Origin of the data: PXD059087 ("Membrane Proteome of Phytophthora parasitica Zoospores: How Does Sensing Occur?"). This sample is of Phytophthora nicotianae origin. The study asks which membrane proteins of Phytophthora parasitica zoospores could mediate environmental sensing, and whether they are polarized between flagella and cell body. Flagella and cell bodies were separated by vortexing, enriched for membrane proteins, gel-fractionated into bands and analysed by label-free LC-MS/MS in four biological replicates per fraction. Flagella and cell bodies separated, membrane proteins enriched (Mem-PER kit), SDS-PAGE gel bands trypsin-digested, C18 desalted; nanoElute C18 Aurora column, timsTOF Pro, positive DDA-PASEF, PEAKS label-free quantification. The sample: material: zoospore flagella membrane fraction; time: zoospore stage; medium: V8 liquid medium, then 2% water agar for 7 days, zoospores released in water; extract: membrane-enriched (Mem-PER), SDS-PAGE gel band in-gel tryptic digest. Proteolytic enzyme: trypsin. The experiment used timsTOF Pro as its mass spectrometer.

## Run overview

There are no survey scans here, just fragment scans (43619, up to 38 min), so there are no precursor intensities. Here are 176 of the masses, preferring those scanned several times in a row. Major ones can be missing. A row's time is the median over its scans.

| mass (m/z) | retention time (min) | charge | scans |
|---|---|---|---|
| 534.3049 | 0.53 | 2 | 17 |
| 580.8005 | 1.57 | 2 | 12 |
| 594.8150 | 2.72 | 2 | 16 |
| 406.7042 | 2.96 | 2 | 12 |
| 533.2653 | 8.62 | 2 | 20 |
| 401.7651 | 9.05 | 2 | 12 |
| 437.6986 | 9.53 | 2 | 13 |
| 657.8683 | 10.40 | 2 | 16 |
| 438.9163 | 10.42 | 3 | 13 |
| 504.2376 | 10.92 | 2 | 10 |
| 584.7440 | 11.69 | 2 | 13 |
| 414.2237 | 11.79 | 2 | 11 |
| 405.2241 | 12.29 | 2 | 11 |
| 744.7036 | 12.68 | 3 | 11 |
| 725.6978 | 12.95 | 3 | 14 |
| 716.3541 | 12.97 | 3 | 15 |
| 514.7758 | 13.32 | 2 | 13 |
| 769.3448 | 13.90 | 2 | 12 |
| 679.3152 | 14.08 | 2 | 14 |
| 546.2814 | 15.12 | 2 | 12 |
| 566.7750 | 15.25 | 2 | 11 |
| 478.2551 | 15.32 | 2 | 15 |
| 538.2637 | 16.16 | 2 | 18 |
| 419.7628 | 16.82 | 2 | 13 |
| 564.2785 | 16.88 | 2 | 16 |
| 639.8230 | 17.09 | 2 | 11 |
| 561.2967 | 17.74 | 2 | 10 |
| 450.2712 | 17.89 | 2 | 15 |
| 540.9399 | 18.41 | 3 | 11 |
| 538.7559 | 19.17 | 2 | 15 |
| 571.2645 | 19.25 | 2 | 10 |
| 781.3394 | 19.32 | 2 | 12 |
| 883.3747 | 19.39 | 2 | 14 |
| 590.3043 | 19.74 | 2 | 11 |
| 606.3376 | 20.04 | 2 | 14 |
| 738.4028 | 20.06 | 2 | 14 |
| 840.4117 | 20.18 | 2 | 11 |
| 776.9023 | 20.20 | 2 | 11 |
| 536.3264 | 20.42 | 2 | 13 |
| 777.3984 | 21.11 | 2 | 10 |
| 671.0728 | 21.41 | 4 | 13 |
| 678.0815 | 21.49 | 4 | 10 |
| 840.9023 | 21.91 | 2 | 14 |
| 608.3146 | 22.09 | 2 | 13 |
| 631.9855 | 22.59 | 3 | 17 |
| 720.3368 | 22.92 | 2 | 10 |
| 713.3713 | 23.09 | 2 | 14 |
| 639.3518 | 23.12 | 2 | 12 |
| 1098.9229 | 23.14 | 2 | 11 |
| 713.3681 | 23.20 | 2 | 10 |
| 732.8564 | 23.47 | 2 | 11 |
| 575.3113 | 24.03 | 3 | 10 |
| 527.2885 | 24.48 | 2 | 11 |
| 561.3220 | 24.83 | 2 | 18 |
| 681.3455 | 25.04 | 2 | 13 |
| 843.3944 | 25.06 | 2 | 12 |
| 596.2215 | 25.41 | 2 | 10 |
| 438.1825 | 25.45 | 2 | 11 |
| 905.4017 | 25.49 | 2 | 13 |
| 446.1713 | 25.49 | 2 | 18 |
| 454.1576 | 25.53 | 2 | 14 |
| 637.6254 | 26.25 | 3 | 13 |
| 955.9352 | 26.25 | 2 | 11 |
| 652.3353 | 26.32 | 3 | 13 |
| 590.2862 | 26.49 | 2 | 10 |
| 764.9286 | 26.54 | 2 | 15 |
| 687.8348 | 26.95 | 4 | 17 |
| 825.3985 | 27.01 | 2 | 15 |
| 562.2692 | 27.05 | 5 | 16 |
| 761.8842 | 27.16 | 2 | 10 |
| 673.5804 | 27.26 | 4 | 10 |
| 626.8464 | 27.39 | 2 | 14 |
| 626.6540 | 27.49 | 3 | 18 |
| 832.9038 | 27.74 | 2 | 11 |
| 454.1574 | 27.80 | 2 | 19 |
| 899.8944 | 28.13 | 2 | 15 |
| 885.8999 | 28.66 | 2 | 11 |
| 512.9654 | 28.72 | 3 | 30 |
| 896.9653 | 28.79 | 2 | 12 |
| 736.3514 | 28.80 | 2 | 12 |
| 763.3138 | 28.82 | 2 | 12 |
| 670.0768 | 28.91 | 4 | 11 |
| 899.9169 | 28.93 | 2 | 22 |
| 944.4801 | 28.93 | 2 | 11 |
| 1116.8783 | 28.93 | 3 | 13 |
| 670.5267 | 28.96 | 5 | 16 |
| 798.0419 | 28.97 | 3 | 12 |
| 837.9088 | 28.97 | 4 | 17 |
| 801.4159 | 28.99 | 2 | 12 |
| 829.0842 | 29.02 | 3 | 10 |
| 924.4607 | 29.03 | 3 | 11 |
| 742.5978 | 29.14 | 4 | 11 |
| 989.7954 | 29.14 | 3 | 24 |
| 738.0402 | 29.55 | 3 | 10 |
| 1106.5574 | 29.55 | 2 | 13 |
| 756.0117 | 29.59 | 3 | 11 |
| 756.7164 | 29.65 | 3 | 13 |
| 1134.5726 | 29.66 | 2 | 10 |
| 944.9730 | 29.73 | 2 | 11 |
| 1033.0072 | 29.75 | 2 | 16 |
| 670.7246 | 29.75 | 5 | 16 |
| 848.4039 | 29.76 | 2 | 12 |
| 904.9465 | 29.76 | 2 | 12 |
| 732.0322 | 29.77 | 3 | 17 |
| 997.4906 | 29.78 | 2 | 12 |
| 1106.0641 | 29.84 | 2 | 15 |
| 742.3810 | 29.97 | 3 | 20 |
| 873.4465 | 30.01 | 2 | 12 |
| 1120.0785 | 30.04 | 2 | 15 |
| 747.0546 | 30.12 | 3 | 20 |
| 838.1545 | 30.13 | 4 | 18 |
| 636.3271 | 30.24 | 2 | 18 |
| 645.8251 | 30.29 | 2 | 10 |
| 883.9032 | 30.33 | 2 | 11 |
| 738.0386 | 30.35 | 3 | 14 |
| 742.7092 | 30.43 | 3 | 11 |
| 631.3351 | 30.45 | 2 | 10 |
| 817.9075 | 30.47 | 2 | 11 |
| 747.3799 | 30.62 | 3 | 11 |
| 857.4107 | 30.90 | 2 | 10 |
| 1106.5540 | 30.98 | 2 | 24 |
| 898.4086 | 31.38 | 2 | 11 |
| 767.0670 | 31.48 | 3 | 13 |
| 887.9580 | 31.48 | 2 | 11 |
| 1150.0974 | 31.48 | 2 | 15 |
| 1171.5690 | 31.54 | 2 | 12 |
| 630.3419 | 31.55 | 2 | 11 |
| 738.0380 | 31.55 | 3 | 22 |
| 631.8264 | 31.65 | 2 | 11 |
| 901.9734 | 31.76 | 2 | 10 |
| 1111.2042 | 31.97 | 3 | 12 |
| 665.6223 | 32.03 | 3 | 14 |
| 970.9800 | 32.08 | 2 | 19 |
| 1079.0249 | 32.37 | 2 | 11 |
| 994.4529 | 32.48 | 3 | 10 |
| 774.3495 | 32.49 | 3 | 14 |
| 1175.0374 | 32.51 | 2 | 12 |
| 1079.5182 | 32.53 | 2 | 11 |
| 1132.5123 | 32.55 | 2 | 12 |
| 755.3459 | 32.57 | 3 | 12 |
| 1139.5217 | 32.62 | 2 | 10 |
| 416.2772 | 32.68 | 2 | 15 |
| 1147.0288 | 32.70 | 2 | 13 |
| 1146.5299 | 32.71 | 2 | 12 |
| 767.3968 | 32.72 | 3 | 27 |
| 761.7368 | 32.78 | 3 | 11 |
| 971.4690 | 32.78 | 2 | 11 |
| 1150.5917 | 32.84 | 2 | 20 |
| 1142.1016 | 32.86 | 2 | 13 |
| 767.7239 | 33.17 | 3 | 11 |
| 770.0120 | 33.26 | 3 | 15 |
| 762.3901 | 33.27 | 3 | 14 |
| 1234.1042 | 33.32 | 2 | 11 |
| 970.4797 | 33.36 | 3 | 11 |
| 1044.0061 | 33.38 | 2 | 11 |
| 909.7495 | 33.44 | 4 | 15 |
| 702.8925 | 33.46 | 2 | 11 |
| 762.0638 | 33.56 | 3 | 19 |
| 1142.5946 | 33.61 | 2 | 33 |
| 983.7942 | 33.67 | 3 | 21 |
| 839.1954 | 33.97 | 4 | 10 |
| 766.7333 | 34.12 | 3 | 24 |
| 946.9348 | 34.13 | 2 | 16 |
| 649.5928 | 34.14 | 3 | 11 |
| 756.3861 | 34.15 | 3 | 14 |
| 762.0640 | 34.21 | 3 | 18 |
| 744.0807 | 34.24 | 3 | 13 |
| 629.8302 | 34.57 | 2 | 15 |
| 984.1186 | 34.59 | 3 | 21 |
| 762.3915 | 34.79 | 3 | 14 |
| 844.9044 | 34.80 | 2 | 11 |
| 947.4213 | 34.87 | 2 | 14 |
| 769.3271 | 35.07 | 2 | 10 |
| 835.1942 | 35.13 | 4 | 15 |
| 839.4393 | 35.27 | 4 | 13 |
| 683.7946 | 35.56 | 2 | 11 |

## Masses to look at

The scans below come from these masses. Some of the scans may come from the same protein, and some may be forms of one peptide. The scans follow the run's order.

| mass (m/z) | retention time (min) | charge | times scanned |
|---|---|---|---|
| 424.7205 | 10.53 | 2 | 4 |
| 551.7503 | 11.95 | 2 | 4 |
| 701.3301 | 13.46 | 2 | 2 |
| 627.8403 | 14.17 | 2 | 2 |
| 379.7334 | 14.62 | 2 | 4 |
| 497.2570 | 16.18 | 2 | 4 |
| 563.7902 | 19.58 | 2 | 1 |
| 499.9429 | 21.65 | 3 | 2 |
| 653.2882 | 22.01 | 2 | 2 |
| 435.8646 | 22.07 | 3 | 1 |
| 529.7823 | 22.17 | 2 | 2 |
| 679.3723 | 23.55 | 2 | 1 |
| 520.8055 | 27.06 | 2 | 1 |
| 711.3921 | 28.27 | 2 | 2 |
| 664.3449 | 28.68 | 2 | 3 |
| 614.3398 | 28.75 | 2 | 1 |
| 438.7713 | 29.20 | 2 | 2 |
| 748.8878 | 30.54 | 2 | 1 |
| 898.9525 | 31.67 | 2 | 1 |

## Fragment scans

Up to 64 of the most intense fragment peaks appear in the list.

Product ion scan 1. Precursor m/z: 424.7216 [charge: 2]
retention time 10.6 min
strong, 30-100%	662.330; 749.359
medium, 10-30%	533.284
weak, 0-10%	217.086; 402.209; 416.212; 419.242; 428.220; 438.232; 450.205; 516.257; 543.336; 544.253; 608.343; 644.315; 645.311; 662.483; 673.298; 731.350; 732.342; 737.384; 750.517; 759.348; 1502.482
Peptide matches:
* VSENFPR: very strong, 98%
What each peak is:
m/z 749.359: y6
m/z 662.330: y5
m/z 533.284: y4
m/z 731.350: y6-H2O
m/z 645.311: y5-NH3
m/z 419.242: y3
m/z 516.257: y4-NH3
m/z 732.342: y6-NH3
m/z 644.315: y5-H2O
m/z 402.209: y3-NH3

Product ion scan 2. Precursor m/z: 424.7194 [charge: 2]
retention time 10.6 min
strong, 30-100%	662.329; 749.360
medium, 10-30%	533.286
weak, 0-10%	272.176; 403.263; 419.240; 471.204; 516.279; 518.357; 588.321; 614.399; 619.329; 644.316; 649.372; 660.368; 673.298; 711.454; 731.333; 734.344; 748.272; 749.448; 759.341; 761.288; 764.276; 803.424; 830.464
Same precursor as scan 1 and at about the same time. Shared peaks include that scan's y3, y4, y5 and y6.
Peptide matches:
* VSENFPR: very strong, 99%
What each peak is:
m/z 749.360: y6
m/z 662.329: y5
m/z 533.286: y4
m/z 272.176: y2
m/z 644.316: y5-H2O
m/z 419.240: y3

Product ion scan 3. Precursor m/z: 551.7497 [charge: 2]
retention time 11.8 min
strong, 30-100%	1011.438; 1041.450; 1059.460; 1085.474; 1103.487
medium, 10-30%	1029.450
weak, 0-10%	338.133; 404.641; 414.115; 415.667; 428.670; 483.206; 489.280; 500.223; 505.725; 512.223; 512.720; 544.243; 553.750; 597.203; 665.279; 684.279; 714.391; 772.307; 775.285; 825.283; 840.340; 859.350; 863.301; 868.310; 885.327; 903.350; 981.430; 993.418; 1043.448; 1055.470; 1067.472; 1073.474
Peptide matches: unassigned

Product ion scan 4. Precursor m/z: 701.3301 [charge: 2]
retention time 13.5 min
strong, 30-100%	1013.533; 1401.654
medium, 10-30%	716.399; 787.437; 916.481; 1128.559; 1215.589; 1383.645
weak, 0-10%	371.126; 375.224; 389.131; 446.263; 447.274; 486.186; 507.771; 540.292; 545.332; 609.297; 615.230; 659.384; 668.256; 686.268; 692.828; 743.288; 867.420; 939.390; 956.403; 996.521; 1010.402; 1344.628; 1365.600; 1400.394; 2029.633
Peptide matches:
* GESDPEAGNVALDK: very strong, 99%
What each peak is:
m/z 1013.533: y10
m/z 1401.654: p
m/z 716.399: y7
m/z 1215.589: y12
m/z 787.437: y8
m/z 1128.559: y11
m/z 916.481: y9
m/z 389.131: b4
m/z 686.268: b7
m/z 446.263: y4
m/z 615.230: b6
m/z 956.403: b10
m/z 545.332: y5
m/z 1010.402: b11-NH3
m/z 375.224: y3
m/z 668.256: b7-H2O
m/z 486.186: b5
m/z 743.288: b8
m/z 371.126: b4-H2O
m/z 659.384: y6
m/z 1344.628: y13

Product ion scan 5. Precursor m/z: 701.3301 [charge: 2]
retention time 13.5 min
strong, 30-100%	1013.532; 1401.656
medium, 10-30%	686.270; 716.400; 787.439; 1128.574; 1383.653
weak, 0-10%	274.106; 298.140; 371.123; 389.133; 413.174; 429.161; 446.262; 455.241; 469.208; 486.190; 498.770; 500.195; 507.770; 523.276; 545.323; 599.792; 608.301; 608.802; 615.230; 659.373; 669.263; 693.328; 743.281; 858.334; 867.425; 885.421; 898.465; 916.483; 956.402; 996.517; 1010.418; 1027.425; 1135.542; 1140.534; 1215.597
Same precursor as scan 4 and at about the same time. The peaks in common include that scan's y4, y6, y7, y8, y9, y10, y11 and y12.
Peptide matches:
* GESDPEAGNVALDK: very strong, 99%
What each peak is:
m/z 1013.532: y10
m/z 1401.656: p
m/z 787.439: y8
m/z 1128.574: y11
m/z 716.400: y7
m/z 686.270: b7
m/z 916.483: y9
m/z 446.262: y4
m/z 389.133: b4
m/z 371.123: b4-H2O
m/z 1215.597: y12
m/z 659.373: y6
m/z 615.230: b6
m/z 1140.534: b12
m/z 486.190: b5
m/z 743.281: b8
m/z 608.301: y12++
m/z 298.140: int(PEA)
m/z 956.402: b10
m/z 469.208: int(PEAGN)
m/z 599.792: y12-NH3++
m/z 1027.425: b11
m/z 1010.418: b11-NH3
m/z 274.106: b3
m/z 996.517: y10-NH3
m/z 898.465: y9-H2O

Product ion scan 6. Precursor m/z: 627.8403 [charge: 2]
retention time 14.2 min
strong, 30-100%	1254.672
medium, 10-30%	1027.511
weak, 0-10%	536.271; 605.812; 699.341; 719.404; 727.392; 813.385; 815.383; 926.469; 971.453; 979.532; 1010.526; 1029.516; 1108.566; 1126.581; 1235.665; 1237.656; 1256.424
Peptide matches:
* KVTINYPYEK: very strong, 99%
What each peak is:
m/z 1254.672: p
m/z 1027.511: y8
m/z 926.469: y7
m/z 536.271: y4
m/z 699.341: y5
m/z 1126.581: y9
m/z 1108.566: b9
m/z 979.532: b8
m/z 813.385: y6
m/z 719.404: b6

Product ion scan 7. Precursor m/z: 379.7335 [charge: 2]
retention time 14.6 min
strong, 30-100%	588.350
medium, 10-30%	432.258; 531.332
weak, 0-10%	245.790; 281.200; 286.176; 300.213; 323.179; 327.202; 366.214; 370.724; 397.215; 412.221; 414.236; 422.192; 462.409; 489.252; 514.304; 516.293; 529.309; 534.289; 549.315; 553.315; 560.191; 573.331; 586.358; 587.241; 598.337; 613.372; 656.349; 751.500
Peptide matches:
* GLGVGISR: strong, 90%
What each peak is:
m/z 588.350: y6
m/z 432.258: y4
m/z 531.332: y5
m/z 366.214: b5-H2O
m/z 370.724: p-H2O++
m/z 514.304: y5-NH3
m/z 327.202: b4

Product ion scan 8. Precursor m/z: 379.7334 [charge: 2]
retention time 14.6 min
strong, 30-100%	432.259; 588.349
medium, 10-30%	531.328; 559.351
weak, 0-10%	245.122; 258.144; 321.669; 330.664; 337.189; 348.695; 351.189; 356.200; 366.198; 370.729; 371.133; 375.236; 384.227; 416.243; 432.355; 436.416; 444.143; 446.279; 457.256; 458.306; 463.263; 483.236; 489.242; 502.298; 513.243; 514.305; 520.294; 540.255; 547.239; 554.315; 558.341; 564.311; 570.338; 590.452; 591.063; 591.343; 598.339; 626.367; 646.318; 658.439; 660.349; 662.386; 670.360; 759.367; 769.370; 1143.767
Same precursor as scan 7 and at about the same time. The peaks in common include scan 7's y4, y5 and y6.
Peptide matches:
* GLGVGISR: very strong, 98%
What each peak is:
m/z 588.349: y6
m/z 432.259: y4
m/z 531.328: y5
m/z 370.729: p-H2O++
m/z 570.338: y6-H2O
m/z 375.236: y3
m/z 384.227: b5
m/z 514.305: y5-NH3
m/z 258.144: int(GIS)

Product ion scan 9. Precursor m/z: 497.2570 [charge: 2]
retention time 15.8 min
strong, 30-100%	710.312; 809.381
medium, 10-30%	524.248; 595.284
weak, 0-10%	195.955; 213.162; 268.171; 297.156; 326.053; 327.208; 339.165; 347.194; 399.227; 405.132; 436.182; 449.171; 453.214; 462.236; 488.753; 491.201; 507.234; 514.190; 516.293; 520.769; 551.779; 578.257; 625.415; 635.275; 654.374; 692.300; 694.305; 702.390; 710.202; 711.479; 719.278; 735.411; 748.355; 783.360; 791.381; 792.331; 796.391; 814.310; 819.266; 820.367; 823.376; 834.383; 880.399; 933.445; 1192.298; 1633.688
Peptide matches:
* ALVDAAYDR: very strong, 99%
What each peak is:
m/z 710.312: y6
m/z 809.381: y7
m/z 595.284: y5
m/z 524.248: y4
m/z 453.214: y3
m/z 399.227: b4
m/z 578.257: y5-NH3
m/z 692.300: y6-H2O
m/z 436.182: y3-NH3
m/z 213.162: int(LV)

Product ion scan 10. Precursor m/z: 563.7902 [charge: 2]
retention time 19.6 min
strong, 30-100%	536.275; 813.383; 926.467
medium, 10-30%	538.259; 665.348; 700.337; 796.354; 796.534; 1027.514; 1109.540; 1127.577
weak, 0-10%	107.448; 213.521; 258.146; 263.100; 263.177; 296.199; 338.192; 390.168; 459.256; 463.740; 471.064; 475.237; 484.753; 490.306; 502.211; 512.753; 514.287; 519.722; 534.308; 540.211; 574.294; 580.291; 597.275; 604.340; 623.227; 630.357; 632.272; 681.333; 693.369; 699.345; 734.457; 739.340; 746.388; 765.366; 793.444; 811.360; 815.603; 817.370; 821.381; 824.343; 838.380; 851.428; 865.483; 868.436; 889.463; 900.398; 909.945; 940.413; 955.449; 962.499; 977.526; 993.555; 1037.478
Compared with scan 6, the neutral mass is about 128.10 Da lighter. The peaks in common include scan 6's y4, y5, y6, y7 and y8. Shifted by that mass: that scan's b8 to 851.428 (b7 here).
Peptide matches:
* VTINYPYEK: very strong, 99%
What each peak is:
m/z 926.467: y7
m/z 813.383: y6
m/z 536.275: y4
m/z 1027.514: y8
m/z 796.354: y6-NH3
m/z 296.199: b3-H2O
m/z 681.333: y5-H2O
m/z 390.168: int(PYE)
m/z 574.294: b5-NH3
m/z 699.345: y5
m/z 258.146: y2-H2O
m/z 463.740: y7++
m/z 851.428: b7

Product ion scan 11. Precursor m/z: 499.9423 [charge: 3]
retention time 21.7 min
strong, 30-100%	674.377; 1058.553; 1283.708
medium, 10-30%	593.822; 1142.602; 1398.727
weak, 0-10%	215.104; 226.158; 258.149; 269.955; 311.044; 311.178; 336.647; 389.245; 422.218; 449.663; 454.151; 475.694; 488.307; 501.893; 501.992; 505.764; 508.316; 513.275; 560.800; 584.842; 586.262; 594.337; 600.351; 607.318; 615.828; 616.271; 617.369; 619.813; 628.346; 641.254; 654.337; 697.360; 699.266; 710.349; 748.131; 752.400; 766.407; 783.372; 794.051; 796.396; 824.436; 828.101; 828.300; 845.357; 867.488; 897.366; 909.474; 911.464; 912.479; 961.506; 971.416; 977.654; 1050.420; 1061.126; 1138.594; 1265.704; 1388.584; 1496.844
Peptide matches:
* VDPKPTWGEVIEK: very strong, 99%
What each peak is:
m/z 1283.708: y11
m/z 1058.553: y9
m/z 674.377: y6
m/z 1398.727: y12
m/z 593.822: y10++
m/z 1265.704: y11-H2O
m/z 505.764: b9++
m/z 258.149: y2-H2O
m/z 824.436: b7
m/z 226.158: int(PK)
m/z 488.307: y4
m/z 961.506: y8
m/z 422.218: y7-NH3++
m/z 215.104: b2
m/z 389.245: y3

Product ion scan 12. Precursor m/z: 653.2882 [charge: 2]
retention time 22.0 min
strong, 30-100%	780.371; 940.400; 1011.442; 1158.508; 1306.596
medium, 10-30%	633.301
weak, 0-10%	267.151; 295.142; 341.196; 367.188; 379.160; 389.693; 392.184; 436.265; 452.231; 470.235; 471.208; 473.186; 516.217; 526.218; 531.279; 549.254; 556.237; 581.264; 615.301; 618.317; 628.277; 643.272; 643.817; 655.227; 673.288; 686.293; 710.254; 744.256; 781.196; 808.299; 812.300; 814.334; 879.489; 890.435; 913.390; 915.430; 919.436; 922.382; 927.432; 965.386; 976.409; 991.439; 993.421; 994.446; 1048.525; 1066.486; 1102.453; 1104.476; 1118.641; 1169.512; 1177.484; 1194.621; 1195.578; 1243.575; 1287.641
Peptide matches:
* FFAC[+57.0215]FYEHGK: very strong, 99%
What each peak is:
m/z 1011.442: y8
m/z 940.400: y7
m/z 1158.508: y9
m/z 780.371: y6
m/z 633.301: y5
m/z 295.142: b2
m/z 267.151: a2
m/z 993.421: y8-H2O
m/z 1102.453: b8
m/z 470.235: y4
m/z 341.196: y3
m/z 922.382: y7-H2O
m/z 526.218: b4
m/z 673.288: b5
m/z 452.231: y4-H2O
m/z 965.386: b7

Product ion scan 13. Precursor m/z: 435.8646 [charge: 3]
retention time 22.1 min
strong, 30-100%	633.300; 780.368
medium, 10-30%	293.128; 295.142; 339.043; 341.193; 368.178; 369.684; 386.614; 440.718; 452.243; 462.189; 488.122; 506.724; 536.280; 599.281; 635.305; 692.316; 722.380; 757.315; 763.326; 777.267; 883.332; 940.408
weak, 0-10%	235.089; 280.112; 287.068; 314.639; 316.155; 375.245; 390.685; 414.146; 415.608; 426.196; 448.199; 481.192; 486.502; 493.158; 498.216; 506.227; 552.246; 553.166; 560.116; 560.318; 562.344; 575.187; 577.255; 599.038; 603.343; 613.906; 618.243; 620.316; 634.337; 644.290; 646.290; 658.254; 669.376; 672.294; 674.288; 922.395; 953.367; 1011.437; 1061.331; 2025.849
The same neutral mass as scan 12, at another charge and at about the same time. Recurring here: scan 12's b2, y3, y5, y6, y7 and y8.
Peptide matches:
* FFAC[+57.0215]FYEHGK: very strong, 99%
What each peak is:
m/z 780.368: y6
m/z 633.300: y5
m/z 940.408: y7
m/z 763.326: y6-NH3
m/z 295.142: b2
m/z 341.193: y3
m/z 462.189: y7-NH3++
m/z 390.685: y6++
m/z 1011.437: y8
m/z 506.227: y8++
m/z 922.395: y7-H2O

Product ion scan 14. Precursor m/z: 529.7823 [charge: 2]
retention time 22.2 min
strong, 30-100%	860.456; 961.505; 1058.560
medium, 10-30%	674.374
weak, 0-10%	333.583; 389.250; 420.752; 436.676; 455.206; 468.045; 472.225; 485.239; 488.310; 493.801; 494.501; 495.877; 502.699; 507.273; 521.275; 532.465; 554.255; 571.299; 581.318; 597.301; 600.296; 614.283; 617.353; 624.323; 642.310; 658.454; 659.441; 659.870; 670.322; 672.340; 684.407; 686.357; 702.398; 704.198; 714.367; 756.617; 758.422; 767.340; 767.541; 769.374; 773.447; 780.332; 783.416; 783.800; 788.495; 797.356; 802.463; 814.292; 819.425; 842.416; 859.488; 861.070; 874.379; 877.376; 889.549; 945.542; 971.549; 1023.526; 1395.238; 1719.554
Compared with scan 11, this peptide measures about 439.26 Da lighter. Shared peaks include that scan's y4, y6 and y8.
Peptide matches:
* PTWGEVIEK: very strong, 99%
What each peak is:
m/z 1058.560: p
m/z 860.456: y7
m/z 961.505: y8
m/z 674.374: y6
m/z 670.322: b6
m/z 488.310: y4
m/z 617.353: y5

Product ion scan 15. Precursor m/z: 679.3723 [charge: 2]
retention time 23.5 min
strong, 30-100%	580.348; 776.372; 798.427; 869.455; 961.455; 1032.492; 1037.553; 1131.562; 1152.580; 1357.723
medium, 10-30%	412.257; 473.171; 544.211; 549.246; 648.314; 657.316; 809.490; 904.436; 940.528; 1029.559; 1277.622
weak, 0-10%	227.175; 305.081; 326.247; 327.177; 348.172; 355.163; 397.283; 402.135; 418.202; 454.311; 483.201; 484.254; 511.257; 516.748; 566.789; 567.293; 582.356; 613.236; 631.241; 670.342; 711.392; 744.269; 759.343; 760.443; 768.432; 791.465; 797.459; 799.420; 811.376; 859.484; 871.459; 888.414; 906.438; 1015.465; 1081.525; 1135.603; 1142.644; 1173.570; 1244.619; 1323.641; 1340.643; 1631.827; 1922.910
Peptide matches:
* LLVAGQQVMAGDR: very strong, 99%
What each peak is:
m/z 961.455: y9
m/z 1032.492: y10
m/z 1131.562: y11
m/z 1357.723: p
m/z 776.372: y7
m/z 549.246: y5
m/z 904.436: y8
m/z 648.314: y6
m/z 940.528: b9
m/z 809.490: b8
m/z 1015.465: y10-NH3
m/z 326.247: b3
m/z 418.202: y4
m/z 516.748: y10++
m/z 227.175: b2
m/z 582.356: b6
m/z 454.311: b5
m/z 397.283: b4
m/z 759.343: y7-NH3

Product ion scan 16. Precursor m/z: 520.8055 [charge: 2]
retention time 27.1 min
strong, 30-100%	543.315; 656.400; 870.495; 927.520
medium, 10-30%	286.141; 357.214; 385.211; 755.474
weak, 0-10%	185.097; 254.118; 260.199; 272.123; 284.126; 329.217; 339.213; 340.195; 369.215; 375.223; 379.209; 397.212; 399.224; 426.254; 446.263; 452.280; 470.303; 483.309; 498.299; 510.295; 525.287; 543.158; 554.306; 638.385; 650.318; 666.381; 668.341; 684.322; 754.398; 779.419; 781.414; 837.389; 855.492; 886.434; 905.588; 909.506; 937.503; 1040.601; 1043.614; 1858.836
Peptide matches:
* LGDVIPADLK: very strong, 99%
What each peak is:
m/z 543.315: y5
m/z 927.520: y9
m/z 656.400: y6
m/z 870.495: y8
m/z 755.474: y7
m/z 286.141: b3
m/z 357.214: y3-H2O
m/z 385.211: b4
m/z 284.126: int(PAD)
m/z 498.299: b5
m/z 397.212: int(IPAD)
m/z 375.223: y3
m/z 260.199: y2
m/z 470.303: a5
m/z 446.263: y4
m/z 638.385: y6-H2O
m/z 272.123: int(GDV)
m/z 909.506: y9-H2O
m/z 781.414: b8
m/z 1040.601: p
m/z 666.381: b7

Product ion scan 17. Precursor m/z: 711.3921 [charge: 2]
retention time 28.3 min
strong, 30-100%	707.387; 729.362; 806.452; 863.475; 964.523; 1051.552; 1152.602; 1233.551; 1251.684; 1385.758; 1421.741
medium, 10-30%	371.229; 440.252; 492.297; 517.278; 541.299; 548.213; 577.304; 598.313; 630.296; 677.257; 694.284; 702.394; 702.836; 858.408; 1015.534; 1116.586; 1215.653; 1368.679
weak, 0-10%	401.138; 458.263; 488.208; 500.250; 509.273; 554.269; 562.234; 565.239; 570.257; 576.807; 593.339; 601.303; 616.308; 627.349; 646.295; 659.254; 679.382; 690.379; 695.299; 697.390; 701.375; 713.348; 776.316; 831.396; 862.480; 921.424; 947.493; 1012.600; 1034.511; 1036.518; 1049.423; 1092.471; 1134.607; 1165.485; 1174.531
Peptide matches:
* AVVTSTGVNTFLGR: very strong, 99%
What each peak is:
m/z 964.523: y9
m/z 863.475: y8
m/z 1152.602: y11
m/z 1051.552: y10
m/z 1251.684: y12
m/z 707.387: y6
m/z 806.452: y7
m/z 371.229: b4
m/z 440.252: b5-H2O
m/z 702.394: p-H2O++
m/z 541.299: b6-H2O
m/z 598.313: b7-H2O
m/z 517.278: y10-H2O++
m/z 492.297: y4
m/z 593.339: y5
m/z 458.263: b5
m/z 697.390: b8-H2O
m/z 1134.607: y11-H2O
m/z 1034.511: y10-NH3
m/z 576.807: y11++
m/z 947.493: y9-NH3

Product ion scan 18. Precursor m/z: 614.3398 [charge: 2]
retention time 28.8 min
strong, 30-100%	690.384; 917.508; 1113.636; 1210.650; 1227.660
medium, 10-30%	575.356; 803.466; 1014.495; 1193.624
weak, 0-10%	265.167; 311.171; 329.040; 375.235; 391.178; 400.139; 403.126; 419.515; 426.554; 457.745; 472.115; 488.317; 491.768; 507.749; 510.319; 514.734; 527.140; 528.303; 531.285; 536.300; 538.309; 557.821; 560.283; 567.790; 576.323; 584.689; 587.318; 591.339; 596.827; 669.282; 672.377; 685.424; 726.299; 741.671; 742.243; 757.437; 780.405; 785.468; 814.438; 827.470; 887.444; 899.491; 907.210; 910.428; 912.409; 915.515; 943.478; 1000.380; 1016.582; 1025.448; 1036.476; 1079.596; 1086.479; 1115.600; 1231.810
Peptide matches:
* NPVNLDSLSIR: very strong, 99%
What each peak is:
m/z 917.508: y8
m/z 1113.636: y10
m/z 690.384: y6
m/z 803.466: y7
m/z 575.356: y5
m/z 311.171: b3
m/z 1016.582: y9
m/z 672.377: y6-H2O
m/z 899.491: y8-H2O
m/z 375.235: y3
m/z 785.468: y7-H2O
m/z 538.309: b5
m/z 488.317: y4

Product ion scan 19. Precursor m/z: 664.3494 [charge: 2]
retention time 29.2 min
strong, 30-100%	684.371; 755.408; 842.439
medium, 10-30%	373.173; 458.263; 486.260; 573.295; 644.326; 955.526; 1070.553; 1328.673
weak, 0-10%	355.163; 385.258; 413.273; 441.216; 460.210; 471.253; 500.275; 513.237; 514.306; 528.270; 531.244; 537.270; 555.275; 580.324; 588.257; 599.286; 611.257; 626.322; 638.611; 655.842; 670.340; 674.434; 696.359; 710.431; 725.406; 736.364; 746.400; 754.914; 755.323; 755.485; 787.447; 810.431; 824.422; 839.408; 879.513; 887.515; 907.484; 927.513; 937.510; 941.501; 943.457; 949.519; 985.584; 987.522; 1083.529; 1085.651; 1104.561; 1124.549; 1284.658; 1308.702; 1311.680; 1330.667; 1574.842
Peptide matches:
* SGLDLSAPSDPLR: very strong, 99%
What each peak is:
m/z 684.371: y6
m/z 842.439: y8
m/z 755.408: y7
m/z 373.173: b4
m/z 1070.553: y10
m/z 644.326: b7
m/z 955.526: y9
m/z 486.260: b5
m/z 458.263: a5
m/z 573.295: b6
m/z 626.322: b7-H2O
m/z 385.258: y3
m/z 655.842: p-NH3++
m/z 824.422: y8-H2O
m/z 555.275: b6-H2O
m/z 355.163: b4-H2O
m/z 937.510: y9-H2O

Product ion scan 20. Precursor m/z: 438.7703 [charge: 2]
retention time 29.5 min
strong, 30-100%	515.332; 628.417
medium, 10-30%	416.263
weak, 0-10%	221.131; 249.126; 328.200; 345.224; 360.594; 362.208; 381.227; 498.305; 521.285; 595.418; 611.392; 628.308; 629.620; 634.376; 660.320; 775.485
Peptide matches:
* TFLVALGR: very strong, 99%
What each peak is:
m/z 628.417: y6
m/z 515.332: y5
m/z 416.263: y4
m/z 775.485: y7
m/z 249.126: b2
m/z 362.208: b3
m/z 221.131: a2
m/z 345.224: y3
m/z 328.200: y3-NH3
m/z 611.392: y6-NH3
m/z 498.305: y5-NH3

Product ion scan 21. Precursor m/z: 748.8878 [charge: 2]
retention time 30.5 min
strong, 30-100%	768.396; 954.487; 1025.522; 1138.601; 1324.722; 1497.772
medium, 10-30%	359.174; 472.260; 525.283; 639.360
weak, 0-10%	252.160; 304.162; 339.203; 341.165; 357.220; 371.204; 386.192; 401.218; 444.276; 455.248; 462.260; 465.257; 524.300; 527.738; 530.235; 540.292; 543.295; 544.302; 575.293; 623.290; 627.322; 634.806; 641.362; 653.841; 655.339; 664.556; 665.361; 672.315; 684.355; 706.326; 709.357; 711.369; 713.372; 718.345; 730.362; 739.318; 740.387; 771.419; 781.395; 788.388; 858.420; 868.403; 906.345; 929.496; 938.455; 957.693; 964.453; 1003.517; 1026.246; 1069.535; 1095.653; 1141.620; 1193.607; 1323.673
Peptide matches:
* ATWLAWEVHVER: very strong, 99%
What each peak is:
m/z 1138.601: y9
m/z 1025.522: y8
m/z 954.487: y7
m/z 768.396: y6
m/z 639.360: y5
m/z 472.260: b4
m/z 359.174: b3
m/z 525.283: b5-H2O
m/z 341.165: b3-H2O
m/z 858.420: b7
m/z 711.369: b6-H2O
m/z 304.162: y2
m/z 713.372: y11++
m/z 401.218: int(TWL)
m/z 653.841: y10-H2O++
m/z 1193.607: b10
m/z 540.292: y4
m/z 543.295: b5

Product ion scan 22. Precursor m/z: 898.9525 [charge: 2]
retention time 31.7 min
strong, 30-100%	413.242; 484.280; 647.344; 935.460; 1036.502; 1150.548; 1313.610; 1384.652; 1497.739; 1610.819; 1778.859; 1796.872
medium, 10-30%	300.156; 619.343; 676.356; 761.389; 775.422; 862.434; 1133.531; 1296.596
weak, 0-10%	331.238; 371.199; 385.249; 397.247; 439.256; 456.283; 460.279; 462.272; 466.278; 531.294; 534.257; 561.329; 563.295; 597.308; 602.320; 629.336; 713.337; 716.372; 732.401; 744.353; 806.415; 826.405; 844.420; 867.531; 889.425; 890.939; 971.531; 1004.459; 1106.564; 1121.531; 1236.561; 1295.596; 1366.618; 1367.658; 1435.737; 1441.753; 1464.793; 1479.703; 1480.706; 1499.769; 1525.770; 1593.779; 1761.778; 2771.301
Peptide matches:
* DALLAYNTC[+57.0215]VDTELAK: strong, 90%
What each peak is:
m/z 1150.548: y10
m/z 1313.610: y11
m/z 484.280: b5
m/z 1497.739: y13
m/z 1384.652: y12
m/z 1036.502: y9
m/z 413.242: b4
m/z 647.344: b6
m/z 935.460: y8
m/z 1610.819: y14
m/z 300.156: b3
m/z 676.356: y6
m/z 862.434: b8
m/z 761.389: b7
m/z 775.422: y7
m/z 1296.596: y11-NH3
m/z 1133.531: y10-NH3
m/z 456.283: a5
m/z 1480.706: y13-NH3
m/z 561.329: y5
m/z 1295.596: y11-H2O
m/z 1593.779: y14-NH3
m/z 744.353: b7-NH3
m/z 844.420: b8-H2O
m/z 331.238: y3
m/z 460.279: y4
m/z 1121.531: b10
m/z 629.336: b6-H2O
m/z 1004.459: b9-H2O
m/z 385.249: a4
m/z 1236.561: b11

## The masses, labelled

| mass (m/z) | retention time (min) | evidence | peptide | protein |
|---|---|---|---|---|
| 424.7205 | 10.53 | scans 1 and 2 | VSENFPR | Uncharacterized protein (A0A0W8C9M0) |
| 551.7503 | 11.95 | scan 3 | unassigned | - |
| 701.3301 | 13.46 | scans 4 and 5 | GESDPEAGNVALDK | Uncharacterized protein (A0A0W8C9M0) |
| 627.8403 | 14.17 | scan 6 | KVTINYPYEK | NADH dehydrogenase (W2GI46) |
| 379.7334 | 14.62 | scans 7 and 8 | GLGVGISR | PMA1b |
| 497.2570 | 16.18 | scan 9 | ALVDAAYDR | EF-hand domain-containing protein (W2N6S7) |
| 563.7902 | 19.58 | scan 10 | VTINYPYEK | NADH dehydrogenase (W2GI46) |
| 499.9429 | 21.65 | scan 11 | VDPKPTWGEVIEK | NADH dehydrogenase (W2GI46) |
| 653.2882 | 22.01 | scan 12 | FFAC[+57.0215]FYEHGK | Uncharacterized protein (A0A0W8C9M0) |
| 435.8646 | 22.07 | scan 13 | FFAC[+57.0215]FYEHGK | Uncharacterized protein (A0A0W8C9M0) |
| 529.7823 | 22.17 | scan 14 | PTWGEVIEK | NADH dehydrogenase (W2GI46) |
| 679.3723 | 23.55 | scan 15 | LLVAGQQVMAGDR | EF-hand domain-containing protein (W2N6S7) |
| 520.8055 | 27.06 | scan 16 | LGDVIPADLK | PMA1b |
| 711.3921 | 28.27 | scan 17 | AVVTSTGVNTFLGR | PMA1b |
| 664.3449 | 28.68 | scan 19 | SGLDLSAPSDPLR | EF-hand domain-containing protein (W2N6S7) |
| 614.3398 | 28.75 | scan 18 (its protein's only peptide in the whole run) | NPVNLDSLSIR | Small nuclear ribonucleoprotein Sm D1 (A0A0W8C4P4) (rests on one peptide) |
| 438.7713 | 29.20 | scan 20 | TFLVALGR | EF-hand domain-containing protein (W2N6S7) |
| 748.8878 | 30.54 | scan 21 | ATWLAWEVHVER | NADH dehydrogenase (W2GI46) |
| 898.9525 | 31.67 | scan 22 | DALLAYNTC[+57.0215]VDTELAK | Uncharacterized protein (A0A0W8C9M0) |

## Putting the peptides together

- Scans 1, 2, 4, 5, 12, 13 and 22: 4 peptides of Uncharacterized protein (AM587_10014510, A0A0W8C9M0). These scans cover residues 256-262, 274-283, 287-300 and 303-318 of its 334 residues.
- Scans 6, 10, 11, 14 and 21: 5 peptides of NADH dehydrogenase (AM587_10008557, W2GI46). These scans cover residues 43-55 and 68-89 of its 211 residues.
- Scans 7, 8, 16 and 17: 3 peptides of Plasma membrane ATPase (PMA1b, Q0Q5F2). These scans cover residues 167-176, 218-231 and 474-481 of its 1068 residues.
- Scans 9, 15, 19 and 20: 4 peptides of EF-hand domain-containing protein (L914_10993, W2N6S7). These scans cover residues 135-147, 219-231, 342-349 and 415-423 of its 508 residues.